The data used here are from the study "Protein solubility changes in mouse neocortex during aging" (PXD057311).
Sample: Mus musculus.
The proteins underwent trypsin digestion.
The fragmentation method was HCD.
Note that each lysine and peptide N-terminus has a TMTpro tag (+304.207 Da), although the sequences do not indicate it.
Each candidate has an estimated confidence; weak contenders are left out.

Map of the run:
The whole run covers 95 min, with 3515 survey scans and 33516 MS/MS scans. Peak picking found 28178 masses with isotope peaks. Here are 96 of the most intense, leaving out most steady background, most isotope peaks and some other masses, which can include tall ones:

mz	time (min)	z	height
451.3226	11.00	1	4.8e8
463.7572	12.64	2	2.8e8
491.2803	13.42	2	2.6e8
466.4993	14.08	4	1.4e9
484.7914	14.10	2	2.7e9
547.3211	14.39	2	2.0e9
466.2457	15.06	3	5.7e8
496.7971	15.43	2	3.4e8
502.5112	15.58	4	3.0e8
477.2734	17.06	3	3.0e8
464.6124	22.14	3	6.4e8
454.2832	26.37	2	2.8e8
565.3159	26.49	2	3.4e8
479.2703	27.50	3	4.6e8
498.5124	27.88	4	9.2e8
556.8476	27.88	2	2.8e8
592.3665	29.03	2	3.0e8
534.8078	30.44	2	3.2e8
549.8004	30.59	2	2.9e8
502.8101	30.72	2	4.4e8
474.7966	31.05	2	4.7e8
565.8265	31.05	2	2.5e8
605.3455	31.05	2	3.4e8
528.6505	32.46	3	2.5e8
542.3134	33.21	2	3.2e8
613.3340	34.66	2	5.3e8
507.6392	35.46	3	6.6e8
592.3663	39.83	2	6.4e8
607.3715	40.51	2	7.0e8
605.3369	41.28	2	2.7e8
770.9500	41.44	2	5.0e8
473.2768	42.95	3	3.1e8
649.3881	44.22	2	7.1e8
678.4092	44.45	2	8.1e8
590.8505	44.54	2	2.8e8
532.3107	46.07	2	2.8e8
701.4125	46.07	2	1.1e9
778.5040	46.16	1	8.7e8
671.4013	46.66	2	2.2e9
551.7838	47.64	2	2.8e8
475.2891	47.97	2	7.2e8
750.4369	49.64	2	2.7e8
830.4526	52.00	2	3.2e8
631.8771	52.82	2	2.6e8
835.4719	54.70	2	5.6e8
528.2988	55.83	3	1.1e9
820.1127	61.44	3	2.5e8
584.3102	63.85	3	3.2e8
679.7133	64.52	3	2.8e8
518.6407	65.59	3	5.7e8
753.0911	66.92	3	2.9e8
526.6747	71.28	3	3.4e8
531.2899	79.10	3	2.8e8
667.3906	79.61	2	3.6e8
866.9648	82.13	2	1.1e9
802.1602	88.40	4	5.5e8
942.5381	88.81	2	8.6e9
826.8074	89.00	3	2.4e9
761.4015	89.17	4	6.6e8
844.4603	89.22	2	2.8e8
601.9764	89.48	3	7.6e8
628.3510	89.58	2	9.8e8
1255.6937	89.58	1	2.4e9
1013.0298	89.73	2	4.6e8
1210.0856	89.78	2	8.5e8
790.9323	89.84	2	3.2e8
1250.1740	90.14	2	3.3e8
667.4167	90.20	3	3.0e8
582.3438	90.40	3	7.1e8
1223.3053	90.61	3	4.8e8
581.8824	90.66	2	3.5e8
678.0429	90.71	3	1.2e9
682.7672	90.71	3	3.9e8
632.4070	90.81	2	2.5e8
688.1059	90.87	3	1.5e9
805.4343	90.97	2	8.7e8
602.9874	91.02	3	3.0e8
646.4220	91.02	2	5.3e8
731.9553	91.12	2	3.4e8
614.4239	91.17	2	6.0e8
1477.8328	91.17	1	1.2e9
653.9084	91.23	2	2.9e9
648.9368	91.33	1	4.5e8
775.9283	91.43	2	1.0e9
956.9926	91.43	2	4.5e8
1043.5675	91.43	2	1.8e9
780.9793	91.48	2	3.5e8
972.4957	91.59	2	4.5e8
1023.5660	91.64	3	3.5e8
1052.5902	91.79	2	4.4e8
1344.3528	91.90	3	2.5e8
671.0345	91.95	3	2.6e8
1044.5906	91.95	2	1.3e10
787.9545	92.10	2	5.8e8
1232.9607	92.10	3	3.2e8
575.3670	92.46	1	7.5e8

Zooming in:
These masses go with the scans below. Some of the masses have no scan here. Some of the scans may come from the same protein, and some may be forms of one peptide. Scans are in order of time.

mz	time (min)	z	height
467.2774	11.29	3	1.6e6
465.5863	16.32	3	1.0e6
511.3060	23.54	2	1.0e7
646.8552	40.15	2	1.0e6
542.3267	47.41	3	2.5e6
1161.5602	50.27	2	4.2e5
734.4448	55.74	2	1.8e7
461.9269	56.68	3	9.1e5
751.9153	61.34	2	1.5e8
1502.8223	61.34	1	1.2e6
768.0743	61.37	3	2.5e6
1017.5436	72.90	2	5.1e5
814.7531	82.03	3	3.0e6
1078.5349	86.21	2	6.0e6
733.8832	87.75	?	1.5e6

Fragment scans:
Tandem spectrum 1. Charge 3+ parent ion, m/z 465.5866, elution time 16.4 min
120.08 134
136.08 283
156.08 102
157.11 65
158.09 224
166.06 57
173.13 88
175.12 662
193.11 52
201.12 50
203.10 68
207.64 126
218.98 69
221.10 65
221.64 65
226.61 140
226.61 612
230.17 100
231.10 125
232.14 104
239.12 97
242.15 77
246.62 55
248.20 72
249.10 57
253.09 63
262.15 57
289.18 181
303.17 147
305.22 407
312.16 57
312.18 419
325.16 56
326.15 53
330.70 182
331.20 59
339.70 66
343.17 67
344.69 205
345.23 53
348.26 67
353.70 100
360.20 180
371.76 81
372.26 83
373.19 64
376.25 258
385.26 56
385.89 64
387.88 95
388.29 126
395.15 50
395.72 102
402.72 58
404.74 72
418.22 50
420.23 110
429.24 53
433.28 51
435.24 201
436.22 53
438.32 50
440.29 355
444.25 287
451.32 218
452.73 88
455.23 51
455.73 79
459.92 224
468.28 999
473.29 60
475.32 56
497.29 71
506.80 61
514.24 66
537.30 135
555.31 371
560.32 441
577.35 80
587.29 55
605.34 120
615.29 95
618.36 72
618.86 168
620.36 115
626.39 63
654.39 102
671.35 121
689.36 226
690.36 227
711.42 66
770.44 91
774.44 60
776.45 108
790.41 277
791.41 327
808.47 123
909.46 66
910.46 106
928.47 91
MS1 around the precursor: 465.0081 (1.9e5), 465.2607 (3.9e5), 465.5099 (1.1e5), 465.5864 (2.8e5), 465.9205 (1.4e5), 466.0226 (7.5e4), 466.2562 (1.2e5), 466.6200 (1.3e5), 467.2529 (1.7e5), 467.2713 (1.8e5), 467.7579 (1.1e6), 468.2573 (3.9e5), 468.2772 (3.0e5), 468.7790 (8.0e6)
First choice: YHTESLQGR
Conf.: high
Protein: Protein HEXIM2 (Hexim2, Q3TVI4)
Labelled peaks: y1+ = 175.12, y2+ = 232.14, y3+ = 360.20, y4+ = 473.29, y5+ = 560.32, y6+ = 689.36, y7+ = 790.41, b1+ = 468.28, b2+ = 605.34, b2++ = 303.17, b3++ = 353.70, b4++ = 418.22, y1-H2O+ = 157.11, y1-NH3+ = 158.09, y3-NH3+ = 343.17, y6-H2O+ = 671.35, y8-H2O+ = 909.46, y8-H2O++ = 455.23, b3-H2O++ = 344.69, b5-H2O++ = 452.73, a1+ = 440.29, a2+ = 577.35, immonium Y = 136.08, whole tag = 305.22

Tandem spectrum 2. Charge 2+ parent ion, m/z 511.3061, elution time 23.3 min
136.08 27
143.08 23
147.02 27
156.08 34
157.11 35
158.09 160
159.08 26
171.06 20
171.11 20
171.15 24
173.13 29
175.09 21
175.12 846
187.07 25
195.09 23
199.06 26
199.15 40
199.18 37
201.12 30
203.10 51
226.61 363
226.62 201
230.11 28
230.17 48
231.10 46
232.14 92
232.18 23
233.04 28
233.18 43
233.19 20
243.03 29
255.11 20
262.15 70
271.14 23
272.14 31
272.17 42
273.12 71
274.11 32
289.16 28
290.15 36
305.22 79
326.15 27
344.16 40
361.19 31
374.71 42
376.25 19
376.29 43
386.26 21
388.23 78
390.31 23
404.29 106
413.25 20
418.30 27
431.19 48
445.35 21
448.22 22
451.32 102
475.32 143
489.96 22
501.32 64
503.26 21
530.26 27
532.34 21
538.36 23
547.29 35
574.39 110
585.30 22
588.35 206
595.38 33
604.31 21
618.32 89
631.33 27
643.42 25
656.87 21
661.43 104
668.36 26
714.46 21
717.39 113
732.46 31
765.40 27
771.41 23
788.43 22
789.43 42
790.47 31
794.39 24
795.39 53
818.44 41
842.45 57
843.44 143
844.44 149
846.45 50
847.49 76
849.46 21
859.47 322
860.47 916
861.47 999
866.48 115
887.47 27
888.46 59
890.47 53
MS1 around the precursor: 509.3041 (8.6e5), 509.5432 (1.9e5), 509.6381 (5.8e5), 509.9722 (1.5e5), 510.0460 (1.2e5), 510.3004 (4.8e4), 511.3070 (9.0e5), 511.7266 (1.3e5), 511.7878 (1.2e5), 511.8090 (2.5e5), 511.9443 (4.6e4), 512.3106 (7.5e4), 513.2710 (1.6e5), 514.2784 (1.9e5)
First choice: VAVSADR
Conf.: high
Protein: Laminin subunit alpha-1 (Lama1, P19137)
Labelled peaks: y1+ = 175.12, y2+ = 290.15, y3+ = 361.19, y4+ = 448.22, y5+ = 547.29, y6+ = 618.32, b1+ = 404.29, b2+ = 475.32, b3+ = 574.39, b4+ = 661.43, b5+ = 732.46, b6+ = 847.49, y1-H2O+ = 157.11, y1-NH3+ = 158.09, y2-H2O+ = 272.14, y2-NH3+ = 273.12, y3-NH3+ = 344.16, y4-NH3+ = 431.19, y5-NH3+ = 530.26, b4-H2O+ = 643.42, b5-H2O+ = 714.46, a1+ = 376.29, int SAD = 274.11, whole tag = 305.22

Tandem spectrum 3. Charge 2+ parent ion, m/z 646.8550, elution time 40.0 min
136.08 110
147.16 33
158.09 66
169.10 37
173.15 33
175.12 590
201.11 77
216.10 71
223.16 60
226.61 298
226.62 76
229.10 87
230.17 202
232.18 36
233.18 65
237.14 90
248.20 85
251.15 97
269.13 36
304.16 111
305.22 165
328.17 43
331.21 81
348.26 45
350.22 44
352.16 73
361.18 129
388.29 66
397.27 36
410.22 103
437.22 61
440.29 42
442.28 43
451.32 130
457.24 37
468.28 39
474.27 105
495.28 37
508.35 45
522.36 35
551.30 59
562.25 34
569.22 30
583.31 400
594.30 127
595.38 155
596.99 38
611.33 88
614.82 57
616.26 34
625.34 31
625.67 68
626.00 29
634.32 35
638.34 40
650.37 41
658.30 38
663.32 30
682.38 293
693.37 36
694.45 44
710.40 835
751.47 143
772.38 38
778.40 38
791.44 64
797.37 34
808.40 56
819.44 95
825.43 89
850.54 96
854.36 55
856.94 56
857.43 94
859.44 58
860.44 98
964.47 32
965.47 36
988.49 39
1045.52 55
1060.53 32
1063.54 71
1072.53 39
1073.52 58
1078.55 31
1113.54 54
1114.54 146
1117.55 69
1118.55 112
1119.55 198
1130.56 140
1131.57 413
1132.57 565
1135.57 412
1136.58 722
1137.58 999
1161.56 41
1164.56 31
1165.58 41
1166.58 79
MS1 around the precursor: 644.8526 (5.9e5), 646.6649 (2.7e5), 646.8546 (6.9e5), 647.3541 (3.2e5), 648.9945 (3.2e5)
First choice: YDVHLGER
Conf.: high
Protein: Triacylglycerol hydrolase DDHD2 (Ddhd2, Q80Y98)
Labelled peaks: y1+ = 175.12, y2+ = 304.16, y3+ = 361.18, y4+ = 474.27, y5+ = 611.33, y6+ = 710.40, y7+ = 825.43, b1+ = 468.28, b2+ = 583.31, b3+ = 682.38, b4+ = 819.44, b4++ = 410.22, b6++ = 495.28, y1-NH3+ = 158.09, y4-NH3+ = 457.24, y5-NH3+ = 594.30, y6-NH3+ = 693.37, y7-NH3+ = 808.40, a1+ = 440.29, a4+ = 791.44, p-NH3++ = 638.34, int VHL = 350.22, int DVH = 352.16, int HLGE = 437.22, immonium Y = 136.08, whole tag = 305.22

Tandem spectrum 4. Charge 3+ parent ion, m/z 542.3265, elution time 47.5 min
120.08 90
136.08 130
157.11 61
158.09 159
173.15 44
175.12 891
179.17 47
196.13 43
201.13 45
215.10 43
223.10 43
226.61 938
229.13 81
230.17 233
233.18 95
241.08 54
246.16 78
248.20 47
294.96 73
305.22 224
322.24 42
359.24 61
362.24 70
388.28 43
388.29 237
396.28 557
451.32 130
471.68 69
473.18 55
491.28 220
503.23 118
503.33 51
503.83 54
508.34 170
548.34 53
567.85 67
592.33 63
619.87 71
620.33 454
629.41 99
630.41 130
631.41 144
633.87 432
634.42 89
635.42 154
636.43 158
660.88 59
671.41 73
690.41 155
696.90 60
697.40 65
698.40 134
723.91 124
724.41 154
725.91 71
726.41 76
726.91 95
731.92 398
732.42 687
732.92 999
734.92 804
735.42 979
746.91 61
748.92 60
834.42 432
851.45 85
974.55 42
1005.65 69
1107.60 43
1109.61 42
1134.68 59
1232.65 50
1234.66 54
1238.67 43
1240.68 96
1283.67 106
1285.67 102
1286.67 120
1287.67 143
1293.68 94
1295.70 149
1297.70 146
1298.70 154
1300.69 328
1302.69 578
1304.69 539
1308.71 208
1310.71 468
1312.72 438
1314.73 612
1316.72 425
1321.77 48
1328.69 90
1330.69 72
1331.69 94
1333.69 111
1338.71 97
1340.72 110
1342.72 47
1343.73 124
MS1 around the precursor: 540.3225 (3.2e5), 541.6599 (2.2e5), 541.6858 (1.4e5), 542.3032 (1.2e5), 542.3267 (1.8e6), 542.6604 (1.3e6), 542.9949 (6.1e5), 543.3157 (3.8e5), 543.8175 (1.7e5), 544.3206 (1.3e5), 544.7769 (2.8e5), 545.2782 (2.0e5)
First choice: GEEVDKLAR
Conf.: high
Protein: Pre-mRNA-splicing factor CWC22 homolog (Cwc22, Q8C5N3)
Labelled peaks: y1+ = 175.12, y2+ = 246.16, y3+ = 359.24, y4++ = 396.28, y6+ = 1005.65, y6++ = 503.33, y7+ = 1134.68, y7++ = 567.85, b1+ = 362.24, b2+ = 491.28, b3+ = 620.33, b5+ = 834.42, b6++ = 633.87, b7++ = 690.41, y1-H2O+ = 157.11, y1-NH3+ = 158.09, y2-NH3+ = 229.13, a3+ = 592.33, whole tag = 305.22, y6++ 13C = 503.83

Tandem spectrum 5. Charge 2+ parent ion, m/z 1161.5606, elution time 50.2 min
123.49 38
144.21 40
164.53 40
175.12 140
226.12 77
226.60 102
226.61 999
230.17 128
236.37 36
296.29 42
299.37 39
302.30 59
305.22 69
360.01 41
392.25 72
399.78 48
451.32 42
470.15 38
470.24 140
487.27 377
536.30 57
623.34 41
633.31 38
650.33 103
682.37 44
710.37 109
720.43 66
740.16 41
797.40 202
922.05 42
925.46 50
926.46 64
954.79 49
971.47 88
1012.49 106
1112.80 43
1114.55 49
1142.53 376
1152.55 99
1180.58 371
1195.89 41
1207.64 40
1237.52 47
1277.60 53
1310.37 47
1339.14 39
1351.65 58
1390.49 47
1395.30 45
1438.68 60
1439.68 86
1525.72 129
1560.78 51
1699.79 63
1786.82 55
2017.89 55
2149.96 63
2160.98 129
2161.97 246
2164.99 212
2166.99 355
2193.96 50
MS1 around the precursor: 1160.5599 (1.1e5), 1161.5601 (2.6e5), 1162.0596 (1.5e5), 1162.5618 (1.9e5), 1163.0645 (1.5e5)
First choice: SGSSSSSSGNPASQFYPQSR
Conf.: high
Protein: Kinesin-like protein KIF3B (Kif3b, Q61771)
Labelled peaks: y1+ = 175.12, y4+ = 487.27, y5+ = 650.33, y7+ = 925.46, y8+ = 1012.49, y10+ = 1180.58, y12+ = 1351.65, y13+ = 1438.68, y16+ = 1699.79, y17+ = 1786.82, b1+ = 392.25, b3+ = 536.30, b4+ = 623.34, b5+ = 710.37, b6+ = 797.40, b8+ = 971.47, b10+ = 1142.53, b14+ = 1525.72, y4-NH3+ = 470.24, y5-NH3+ = 633.31, y11-NH3+ = 1277.60, a5+ = 682.37, a10+ = 1114.55, p-H2O++ = 1152.55, int PQ = 226.12, whole tag = 305.22, y13+ 13C = 1439.68

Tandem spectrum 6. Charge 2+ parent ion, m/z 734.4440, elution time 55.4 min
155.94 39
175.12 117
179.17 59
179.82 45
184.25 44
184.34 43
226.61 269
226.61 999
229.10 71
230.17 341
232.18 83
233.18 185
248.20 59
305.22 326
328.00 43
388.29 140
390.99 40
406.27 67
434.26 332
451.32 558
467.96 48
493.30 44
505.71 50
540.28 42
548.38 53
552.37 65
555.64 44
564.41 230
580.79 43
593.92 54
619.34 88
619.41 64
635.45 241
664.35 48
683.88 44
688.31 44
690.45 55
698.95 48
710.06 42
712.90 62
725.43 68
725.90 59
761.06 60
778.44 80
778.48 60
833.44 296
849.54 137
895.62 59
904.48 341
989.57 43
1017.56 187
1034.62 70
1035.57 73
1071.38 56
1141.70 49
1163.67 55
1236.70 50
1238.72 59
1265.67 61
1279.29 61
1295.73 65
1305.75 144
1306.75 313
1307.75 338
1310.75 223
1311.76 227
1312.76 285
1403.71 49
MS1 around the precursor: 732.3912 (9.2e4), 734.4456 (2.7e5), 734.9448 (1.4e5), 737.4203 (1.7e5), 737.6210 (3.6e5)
First choice: EGQDVALK
Conf.: fairly high
Protein: Large ribosomal subunit protein mL54 (Mrpl54, Q9CPW3)
Labelled peaks: y1+ = 451.32, y2+ = 564.41, y3+ = 635.45, y5+ = 849.54, y7+ = 1034.62, b1+ = 434.26, b3+ = 619.34, b5+ = 833.44, b6+ = 904.48, b7+ = 1017.56, a1+ = 406.27, a7+ = 989.57, p-H2O++ = 725.43, whole tag = 305.22

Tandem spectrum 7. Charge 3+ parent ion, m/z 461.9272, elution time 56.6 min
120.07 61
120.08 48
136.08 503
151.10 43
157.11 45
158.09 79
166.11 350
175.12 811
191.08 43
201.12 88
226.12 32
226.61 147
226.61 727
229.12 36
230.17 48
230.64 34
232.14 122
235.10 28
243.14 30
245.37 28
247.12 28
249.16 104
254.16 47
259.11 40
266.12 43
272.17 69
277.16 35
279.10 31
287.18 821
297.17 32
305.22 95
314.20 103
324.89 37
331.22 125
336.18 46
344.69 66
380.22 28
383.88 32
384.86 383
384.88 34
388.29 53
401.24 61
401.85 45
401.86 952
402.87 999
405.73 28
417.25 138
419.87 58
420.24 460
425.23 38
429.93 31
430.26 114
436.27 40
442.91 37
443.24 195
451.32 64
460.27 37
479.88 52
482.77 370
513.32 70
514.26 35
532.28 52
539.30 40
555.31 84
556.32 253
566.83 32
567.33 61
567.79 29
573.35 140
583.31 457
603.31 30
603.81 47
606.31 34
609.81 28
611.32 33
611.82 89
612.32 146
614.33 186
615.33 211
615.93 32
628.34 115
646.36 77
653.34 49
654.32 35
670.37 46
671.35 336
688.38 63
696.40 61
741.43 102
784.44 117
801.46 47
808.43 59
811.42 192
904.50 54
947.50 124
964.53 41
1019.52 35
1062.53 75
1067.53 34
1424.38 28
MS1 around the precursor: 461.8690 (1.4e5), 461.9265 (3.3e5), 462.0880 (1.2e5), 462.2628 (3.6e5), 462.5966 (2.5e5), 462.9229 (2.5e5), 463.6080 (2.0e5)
First choice: DYLDLERR
Conf.: high
Protein: Protein HEXIM2 (Hexim2, Q3TVI4)
Labelled peaks: y1+ = 175.12, y2+ = 331.22, y2++ = 166.11, y3+ = 460.27, y3++ = 230.64, y4+ = 573.35, y4++ = 287.18, y5+ = 688.38, y5++ = 344.69, y6+ = 801.46, y6++ = 401.24, y7+ = 964.53, y7++ = 482.77, b1+ = 420.24, b2+ = 583.31, b3+ = 696.40, b4+ = 811.42, y1-H2O+ = 157.11, y1-NH3+ = 158.09, y2-NH3+ = 314.20, y3-NH3+ = 443.24, y4-NH3+ = 556.32, y5-H2O+ = 670.37, y5-NH3+ = 671.35, y5-NH3++ = 336.18, y6-NH3+ = 784.44, y7-NH3+ = 947.50, a2+ = 555.31, int LD-CO = 201.12, int LD = 229.12, int LE = 243.14, int YL-CO = 249.16, int YL = 277.16, int DLER = 514.26, immonium Y = 136.08, whole tag = 305.22

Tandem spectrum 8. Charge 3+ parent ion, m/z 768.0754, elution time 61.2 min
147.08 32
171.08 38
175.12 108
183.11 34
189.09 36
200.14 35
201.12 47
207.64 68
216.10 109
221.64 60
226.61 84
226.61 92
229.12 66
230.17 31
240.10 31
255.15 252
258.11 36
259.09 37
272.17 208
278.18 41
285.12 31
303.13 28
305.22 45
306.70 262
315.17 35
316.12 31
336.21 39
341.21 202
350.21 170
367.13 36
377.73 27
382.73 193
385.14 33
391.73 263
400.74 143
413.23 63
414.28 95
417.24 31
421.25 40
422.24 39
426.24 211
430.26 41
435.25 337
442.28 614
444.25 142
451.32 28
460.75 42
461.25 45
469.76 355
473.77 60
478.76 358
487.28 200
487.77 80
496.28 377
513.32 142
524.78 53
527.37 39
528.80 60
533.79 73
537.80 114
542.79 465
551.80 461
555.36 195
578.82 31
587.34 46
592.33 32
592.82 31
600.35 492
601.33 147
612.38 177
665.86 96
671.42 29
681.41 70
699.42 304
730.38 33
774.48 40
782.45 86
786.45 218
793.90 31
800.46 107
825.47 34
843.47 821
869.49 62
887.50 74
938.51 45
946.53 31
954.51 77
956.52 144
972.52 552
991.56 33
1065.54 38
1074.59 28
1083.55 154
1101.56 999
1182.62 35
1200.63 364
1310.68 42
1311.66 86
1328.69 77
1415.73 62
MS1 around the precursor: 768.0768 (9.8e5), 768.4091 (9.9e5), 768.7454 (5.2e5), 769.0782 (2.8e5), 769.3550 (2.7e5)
First choice: HLGSTSSQVEEGSVSAGLPR
Conf.: high
Protein: Rho guanine nucleotide exchange factor 18 (Arhgef18, Q6P9R4)
Labelled peaks: y1+ = 175.12, y2+ = 272.17, y5+ = 513.32, y6+ = 600.35, y8+ = 786.45, y9+ = 843.47, y9++ = 422.24, y10+ = 972.52, y11+ = 1101.56, y12+ = 1200.63, y13+ = 1328.69, y14+ = 1415.73, b1+ = 442.28, b1++ = 221.64, b2+ = 555.36, b2++ = 278.18, b3+ = 612.38, b3++ = 306.70, b4+ = 699.42, b4++ = 350.21, b5+ = 800.46, b5++ = 400.74, b6+ = 887.50, b6++ = 444.25, b7++ = 487.77, b8++ = 551.80, b9++ = 601.33, b10++ = 665.86, b11++ = 730.38, y2-NH3+ = 255.15, y9-H2O+ = 825.47, y9-H2O++ = 413.23, y10-H2O+ = 954.51, y11-H2O+ = 1083.55, y12-H2O+ = 1182.62, y13-H2O+ = 1310.68, y13-NH3+ = 1311.66, b4-H2O+ = 681.41, b4-H2O++ = 341.21, b5-H2O+ = 782.45, b5-H2O++ = 391.73, b6-H2O+ = 869.49, b6-H2O++ = 435.25, b7-H2O+ = 956.52, b7-H2O++ = 478.76, b8-H2O++ = 542.79, b9-H2O++ = 592.33, b9-NH3++ = 592.82, a1+ = 414.28, a2+ = 527.37, a4+ = 671.42, int ST-H2O = 171.08, int ST = 189.09, int VE-CO = 201.12, int SQ = 216.10, int VE = 229.12, int EE = 259.09, int SSQ-H2O = 285.12, int SSQ = 303.13, int SQV = 315.17, int EEG = 316.12, whole tag = 305.22

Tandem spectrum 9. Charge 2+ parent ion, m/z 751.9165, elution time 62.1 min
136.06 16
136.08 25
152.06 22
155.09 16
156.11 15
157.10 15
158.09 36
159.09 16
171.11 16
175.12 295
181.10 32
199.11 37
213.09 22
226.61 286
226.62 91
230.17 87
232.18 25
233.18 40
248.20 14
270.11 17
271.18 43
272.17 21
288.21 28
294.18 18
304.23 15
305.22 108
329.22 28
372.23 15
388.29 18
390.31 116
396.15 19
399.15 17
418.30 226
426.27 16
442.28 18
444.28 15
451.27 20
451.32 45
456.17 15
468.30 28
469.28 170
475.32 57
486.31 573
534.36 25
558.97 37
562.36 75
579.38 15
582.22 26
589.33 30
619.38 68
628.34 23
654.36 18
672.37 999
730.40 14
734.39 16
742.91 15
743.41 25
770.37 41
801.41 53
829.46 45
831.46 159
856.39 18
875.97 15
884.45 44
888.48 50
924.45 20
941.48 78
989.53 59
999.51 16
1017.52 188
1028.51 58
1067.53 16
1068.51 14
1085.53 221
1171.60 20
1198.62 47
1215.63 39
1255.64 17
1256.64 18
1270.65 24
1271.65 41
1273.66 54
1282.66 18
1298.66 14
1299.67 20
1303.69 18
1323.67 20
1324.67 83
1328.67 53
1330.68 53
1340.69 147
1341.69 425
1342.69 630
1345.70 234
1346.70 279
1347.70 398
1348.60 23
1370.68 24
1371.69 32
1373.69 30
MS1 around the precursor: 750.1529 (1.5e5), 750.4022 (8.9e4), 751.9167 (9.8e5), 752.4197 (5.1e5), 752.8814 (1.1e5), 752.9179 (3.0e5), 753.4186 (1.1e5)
First choice: LGSGPDGEPTIR
Conf.: high
Protein: Protein kinase C gamma type (Prkcg, P63318)
Labelled peaks: y1+ = 175.12, y2+ = 288.21, y4+ = 486.31, y6+ = 672.37, y8+ = 884.45, y9+ = 941.48, y10+ = 1028.51, y11+ = 1085.53, b1+ = 418.30, b2+ = 475.32, b3+ = 562.36, b4+ = 619.38, b6+ = 831.46, b7+ = 888.48, b8+ = 1017.52, b10+ = 1215.63, y1-NH3+ = 158.09, y2-NH3+ = 271.18, y3-NH3+ = 372.23, y4-H2O+ = 468.30, y4-NH3+ = 469.28, y6-H2O+ = 654.36, y7-NH3+ = 770.37, y9-NH3+ = 924.45, y11-NH3+ = 1068.51, b8-H2O+ = 999.51, a1+ = 390.31, a3+ = 534.36, a8+ = 989.53, p-H2O++ = 742.91, int PT-CO = 171.11, int PT-H2O = 181.10, int PT = 199.11, int PD = 213.09, int GPD = 270.11, int PDGE = 399.15, whole tag = 305.22, p-H2O++ 13C = 743.41

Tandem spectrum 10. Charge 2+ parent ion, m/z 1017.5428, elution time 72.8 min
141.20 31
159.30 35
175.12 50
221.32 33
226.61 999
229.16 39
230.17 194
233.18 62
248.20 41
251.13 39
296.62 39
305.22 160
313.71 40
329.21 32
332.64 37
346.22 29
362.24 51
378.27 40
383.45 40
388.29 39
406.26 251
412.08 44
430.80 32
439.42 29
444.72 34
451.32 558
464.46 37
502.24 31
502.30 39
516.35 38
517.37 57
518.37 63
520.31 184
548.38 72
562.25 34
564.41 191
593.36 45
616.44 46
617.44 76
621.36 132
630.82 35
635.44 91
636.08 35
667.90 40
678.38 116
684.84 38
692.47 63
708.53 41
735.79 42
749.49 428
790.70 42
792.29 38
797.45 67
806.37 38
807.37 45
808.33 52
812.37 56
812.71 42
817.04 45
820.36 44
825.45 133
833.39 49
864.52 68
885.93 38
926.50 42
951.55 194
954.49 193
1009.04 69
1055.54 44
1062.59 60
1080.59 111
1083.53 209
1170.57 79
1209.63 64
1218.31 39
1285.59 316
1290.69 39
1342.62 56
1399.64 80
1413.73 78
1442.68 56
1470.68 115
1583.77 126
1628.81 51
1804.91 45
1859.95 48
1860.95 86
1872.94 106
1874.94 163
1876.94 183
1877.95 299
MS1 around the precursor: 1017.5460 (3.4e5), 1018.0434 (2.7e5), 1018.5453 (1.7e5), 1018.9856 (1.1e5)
First choice: TNTGFEESDGGALK
Conf.: high
Protein: Serine/threonine-protein phosphatase 6 regulatory ankyrin repeat subunit B (Ankrd44, B2RXR6)
Labelled peaks: y1+ = 451.32, y2+ = 564.41, y3+ = 635.44, y4+ = 692.47, y5+ = 749.49, y6+ = 864.52, y7+ = 951.55, y8+ = 1080.59, y9+ = 1209.63, y11+ = 1413.73, y13+ = 1628.81, b1+ = 406.26, b2+ = 520.31, b3+ = 621.36, b4+ = 678.38, b5+ = 825.45, b6+ = 954.49, b7+ = 1083.53, b8+ = 1170.57, b9+ = 1285.59, b10+ = 1342.62, b11+ = 1399.64, b12+ = 1470.68, b13+ = 1583.77, y8-H2O+ = 1062.59, b2-H2O+ = 502.30, a1+ = 378.27, a3+ = 593.36, a5+ = 797.45, a6+ = 926.50, a7+ = 1055.54, a12+ = 1442.68, p-NH3++ = 1009.04, whole tag = 305.22

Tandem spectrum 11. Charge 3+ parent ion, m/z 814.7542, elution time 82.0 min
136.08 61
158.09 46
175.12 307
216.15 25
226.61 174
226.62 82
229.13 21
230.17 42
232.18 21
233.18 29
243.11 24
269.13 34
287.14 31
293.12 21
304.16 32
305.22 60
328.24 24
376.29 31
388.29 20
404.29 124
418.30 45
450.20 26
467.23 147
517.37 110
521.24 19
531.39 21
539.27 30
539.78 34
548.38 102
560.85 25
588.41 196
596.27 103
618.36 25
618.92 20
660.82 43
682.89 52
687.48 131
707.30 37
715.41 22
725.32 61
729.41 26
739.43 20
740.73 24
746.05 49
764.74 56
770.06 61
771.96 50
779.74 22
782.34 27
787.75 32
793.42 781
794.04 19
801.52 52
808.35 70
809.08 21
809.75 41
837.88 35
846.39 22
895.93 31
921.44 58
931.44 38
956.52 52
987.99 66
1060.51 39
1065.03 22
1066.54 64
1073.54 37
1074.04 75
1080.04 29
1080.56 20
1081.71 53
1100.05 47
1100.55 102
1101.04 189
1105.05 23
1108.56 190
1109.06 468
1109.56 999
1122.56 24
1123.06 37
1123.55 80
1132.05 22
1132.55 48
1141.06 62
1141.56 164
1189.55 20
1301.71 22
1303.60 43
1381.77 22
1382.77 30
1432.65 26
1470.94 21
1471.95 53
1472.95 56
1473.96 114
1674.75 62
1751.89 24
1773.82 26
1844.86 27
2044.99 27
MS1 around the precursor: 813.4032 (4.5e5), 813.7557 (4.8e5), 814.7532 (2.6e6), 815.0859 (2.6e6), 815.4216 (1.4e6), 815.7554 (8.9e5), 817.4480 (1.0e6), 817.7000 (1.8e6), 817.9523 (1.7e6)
First choice: VLAVNQENERLM[+15.9949]EEYER
Conf.: high
Protein: Alpha-actinin-2 (Actn2, Q9JI91)
Labelled peaks: y1+ = 175.12, y2+ = 304.16, y3+ = 467.23, y4+ = 596.27, y5+ = 725.32, b1+ = 404.29, b2+ = 517.37, b3+ = 588.41, b4+ = 687.48, b5+ = 801.52, b9+ = 1301.71, b10++ = 729.41, y1-NH3+ = 158.09, y2-NH3+ = 287.14, y3-NH3+ = 450.20, y5-H2O+ = 707.30, y6-CH4SO+ = 808.35, y7-CH4SO+ = 921.44, a1+ = 376.29, p-CH4SO+++ = 793.42, p-NH3+++ = 809.08, immonium Y = 136.08, whole tag = 305.22

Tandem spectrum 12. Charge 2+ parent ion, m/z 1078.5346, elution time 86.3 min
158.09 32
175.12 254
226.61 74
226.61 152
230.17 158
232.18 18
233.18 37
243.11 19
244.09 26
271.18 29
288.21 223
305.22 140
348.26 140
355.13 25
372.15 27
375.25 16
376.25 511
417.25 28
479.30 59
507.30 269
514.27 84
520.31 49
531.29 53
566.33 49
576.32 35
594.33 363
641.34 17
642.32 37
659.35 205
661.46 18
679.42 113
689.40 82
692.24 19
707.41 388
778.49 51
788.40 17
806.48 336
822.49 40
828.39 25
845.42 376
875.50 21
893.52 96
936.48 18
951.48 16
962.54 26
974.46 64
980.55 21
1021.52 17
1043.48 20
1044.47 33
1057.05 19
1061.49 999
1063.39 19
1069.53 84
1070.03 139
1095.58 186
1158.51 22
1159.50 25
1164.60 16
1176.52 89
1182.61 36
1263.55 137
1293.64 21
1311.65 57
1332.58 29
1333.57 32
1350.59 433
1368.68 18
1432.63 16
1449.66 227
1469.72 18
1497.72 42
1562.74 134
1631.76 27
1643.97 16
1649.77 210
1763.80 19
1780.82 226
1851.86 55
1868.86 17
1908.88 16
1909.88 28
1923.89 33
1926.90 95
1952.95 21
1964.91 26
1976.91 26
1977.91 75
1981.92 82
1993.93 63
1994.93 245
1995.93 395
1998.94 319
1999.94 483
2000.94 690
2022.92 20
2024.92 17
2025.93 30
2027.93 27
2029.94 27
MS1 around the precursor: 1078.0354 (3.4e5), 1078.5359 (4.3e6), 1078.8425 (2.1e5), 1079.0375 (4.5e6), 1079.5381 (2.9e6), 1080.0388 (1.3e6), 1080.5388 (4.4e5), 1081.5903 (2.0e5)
First choice: AMSLVSSDSEGEQNELR
Conf.: high
Protein: Inositol 1,4,5-trisphosphate-gated calcium channel ITPR1 (Itpr1, P11881)
Labelled peaks: y1+ = 175.12, y2+ = 288.21, y3+ = 417.25, y4+ = 531.29, y5+ = 659.35, y6+ = 788.40, y7+ = 845.42, y8+ = 974.46, y9+ = 1061.49, y10+ = 1176.52, y11+ = 1263.55, y12+ = 1350.59, y13+ = 1449.66, y14+ = 1562.74, y15+ = 1649.77, y16+ = 1780.82, b1+ = 376.25, b2+ = 507.30, b3+ = 594.33, b4+ = 707.41, b5+ = 806.48, b6+ = 893.52, b7+ = 980.55, b8+ = 1095.58, b9+ = 1182.61, b10+ = 1311.65, b11+ = 1368.68, b12+ = 1497.72, b15+ = 1868.86, y1-NH3+ = 158.09, y2-NH3+ = 271.18, y4-NH3+ = 514.27, y5-H2O+ = 641.34, y5-NH3+ = 642.32, y7-NH3+ = 828.39, y9-H2O+ = 1043.48, y9-NH3+ = 1044.47, y10-H2O+ = 1158.51, y10-NH3+ = 1159.50, y12-H2O+ = 1332.58, y12-NH3+ = 1333.57, y13-NH3+ = 1432.63, y15-H2O+ = 1631.76, y16-NH3+ = 1763.80, b3-H2O+ = 576.32, b4-H2O+ = 689.40, b6-H2O+ = 875.50, b7-H2O+ = 962.54, b9-H2O+ = 1164.60, b10-H2O+ = 1293.64, b16-NH3+ = 1964.91, a1+ = 348.26, a2+ = 479.30, a3+ = 566.33, a4+ = 679.42, a5+ = 778.49, a12+ = 1469.72, p-H2O++ = 1069.53, p-NH3++ = 1070.03, int QN = 243.11, int NE = 244.09, int EQN = 372.15, whole tag = 305.22

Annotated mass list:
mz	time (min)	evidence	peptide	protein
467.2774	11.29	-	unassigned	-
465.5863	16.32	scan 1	YHTESLQGR	Hexim2
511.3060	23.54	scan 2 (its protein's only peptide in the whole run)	VAVSADR	Lama1 (rests on one peptide)
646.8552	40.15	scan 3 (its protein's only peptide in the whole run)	YDVHLGER	Ddhd2 (rests on one peptide)
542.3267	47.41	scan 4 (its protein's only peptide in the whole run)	GEEVDKLAR	Cwc22 (rests on one peptide)
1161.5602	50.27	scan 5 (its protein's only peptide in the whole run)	SGSSSSSSGNPASQFYPQSR	Kif3b (rests on one peptide)
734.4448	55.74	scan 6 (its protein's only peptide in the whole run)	EGQDVALK	Mrpl54 (rests on one peptide)
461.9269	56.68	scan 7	DYLDLERR	Hexim2
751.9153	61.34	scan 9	LGSGPDGEPTIR	Prkcg
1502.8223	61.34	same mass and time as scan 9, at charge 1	LGSGPDGEPTIR	Prkcg
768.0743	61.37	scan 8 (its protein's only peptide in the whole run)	HLGSTSSQVEEGSVSAGLPR	Arhgef18 (rests on one peptide)
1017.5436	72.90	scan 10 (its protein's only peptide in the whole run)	TNTGFEESDGGALK	Ankrd44 (rests on one peptide)
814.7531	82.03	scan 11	VLAVNQENERLM[+15.9949]EEYER	Actn2
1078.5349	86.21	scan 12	AMSLVSSDSEGEQNELR	Itpr1
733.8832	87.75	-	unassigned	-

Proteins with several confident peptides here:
- Scans 1 and 7: 2 peptides of Protein HEXIM2 (Hexim2, Q3TVI4). These scans cover residues 199-207 and 215-222 of its 313 residues.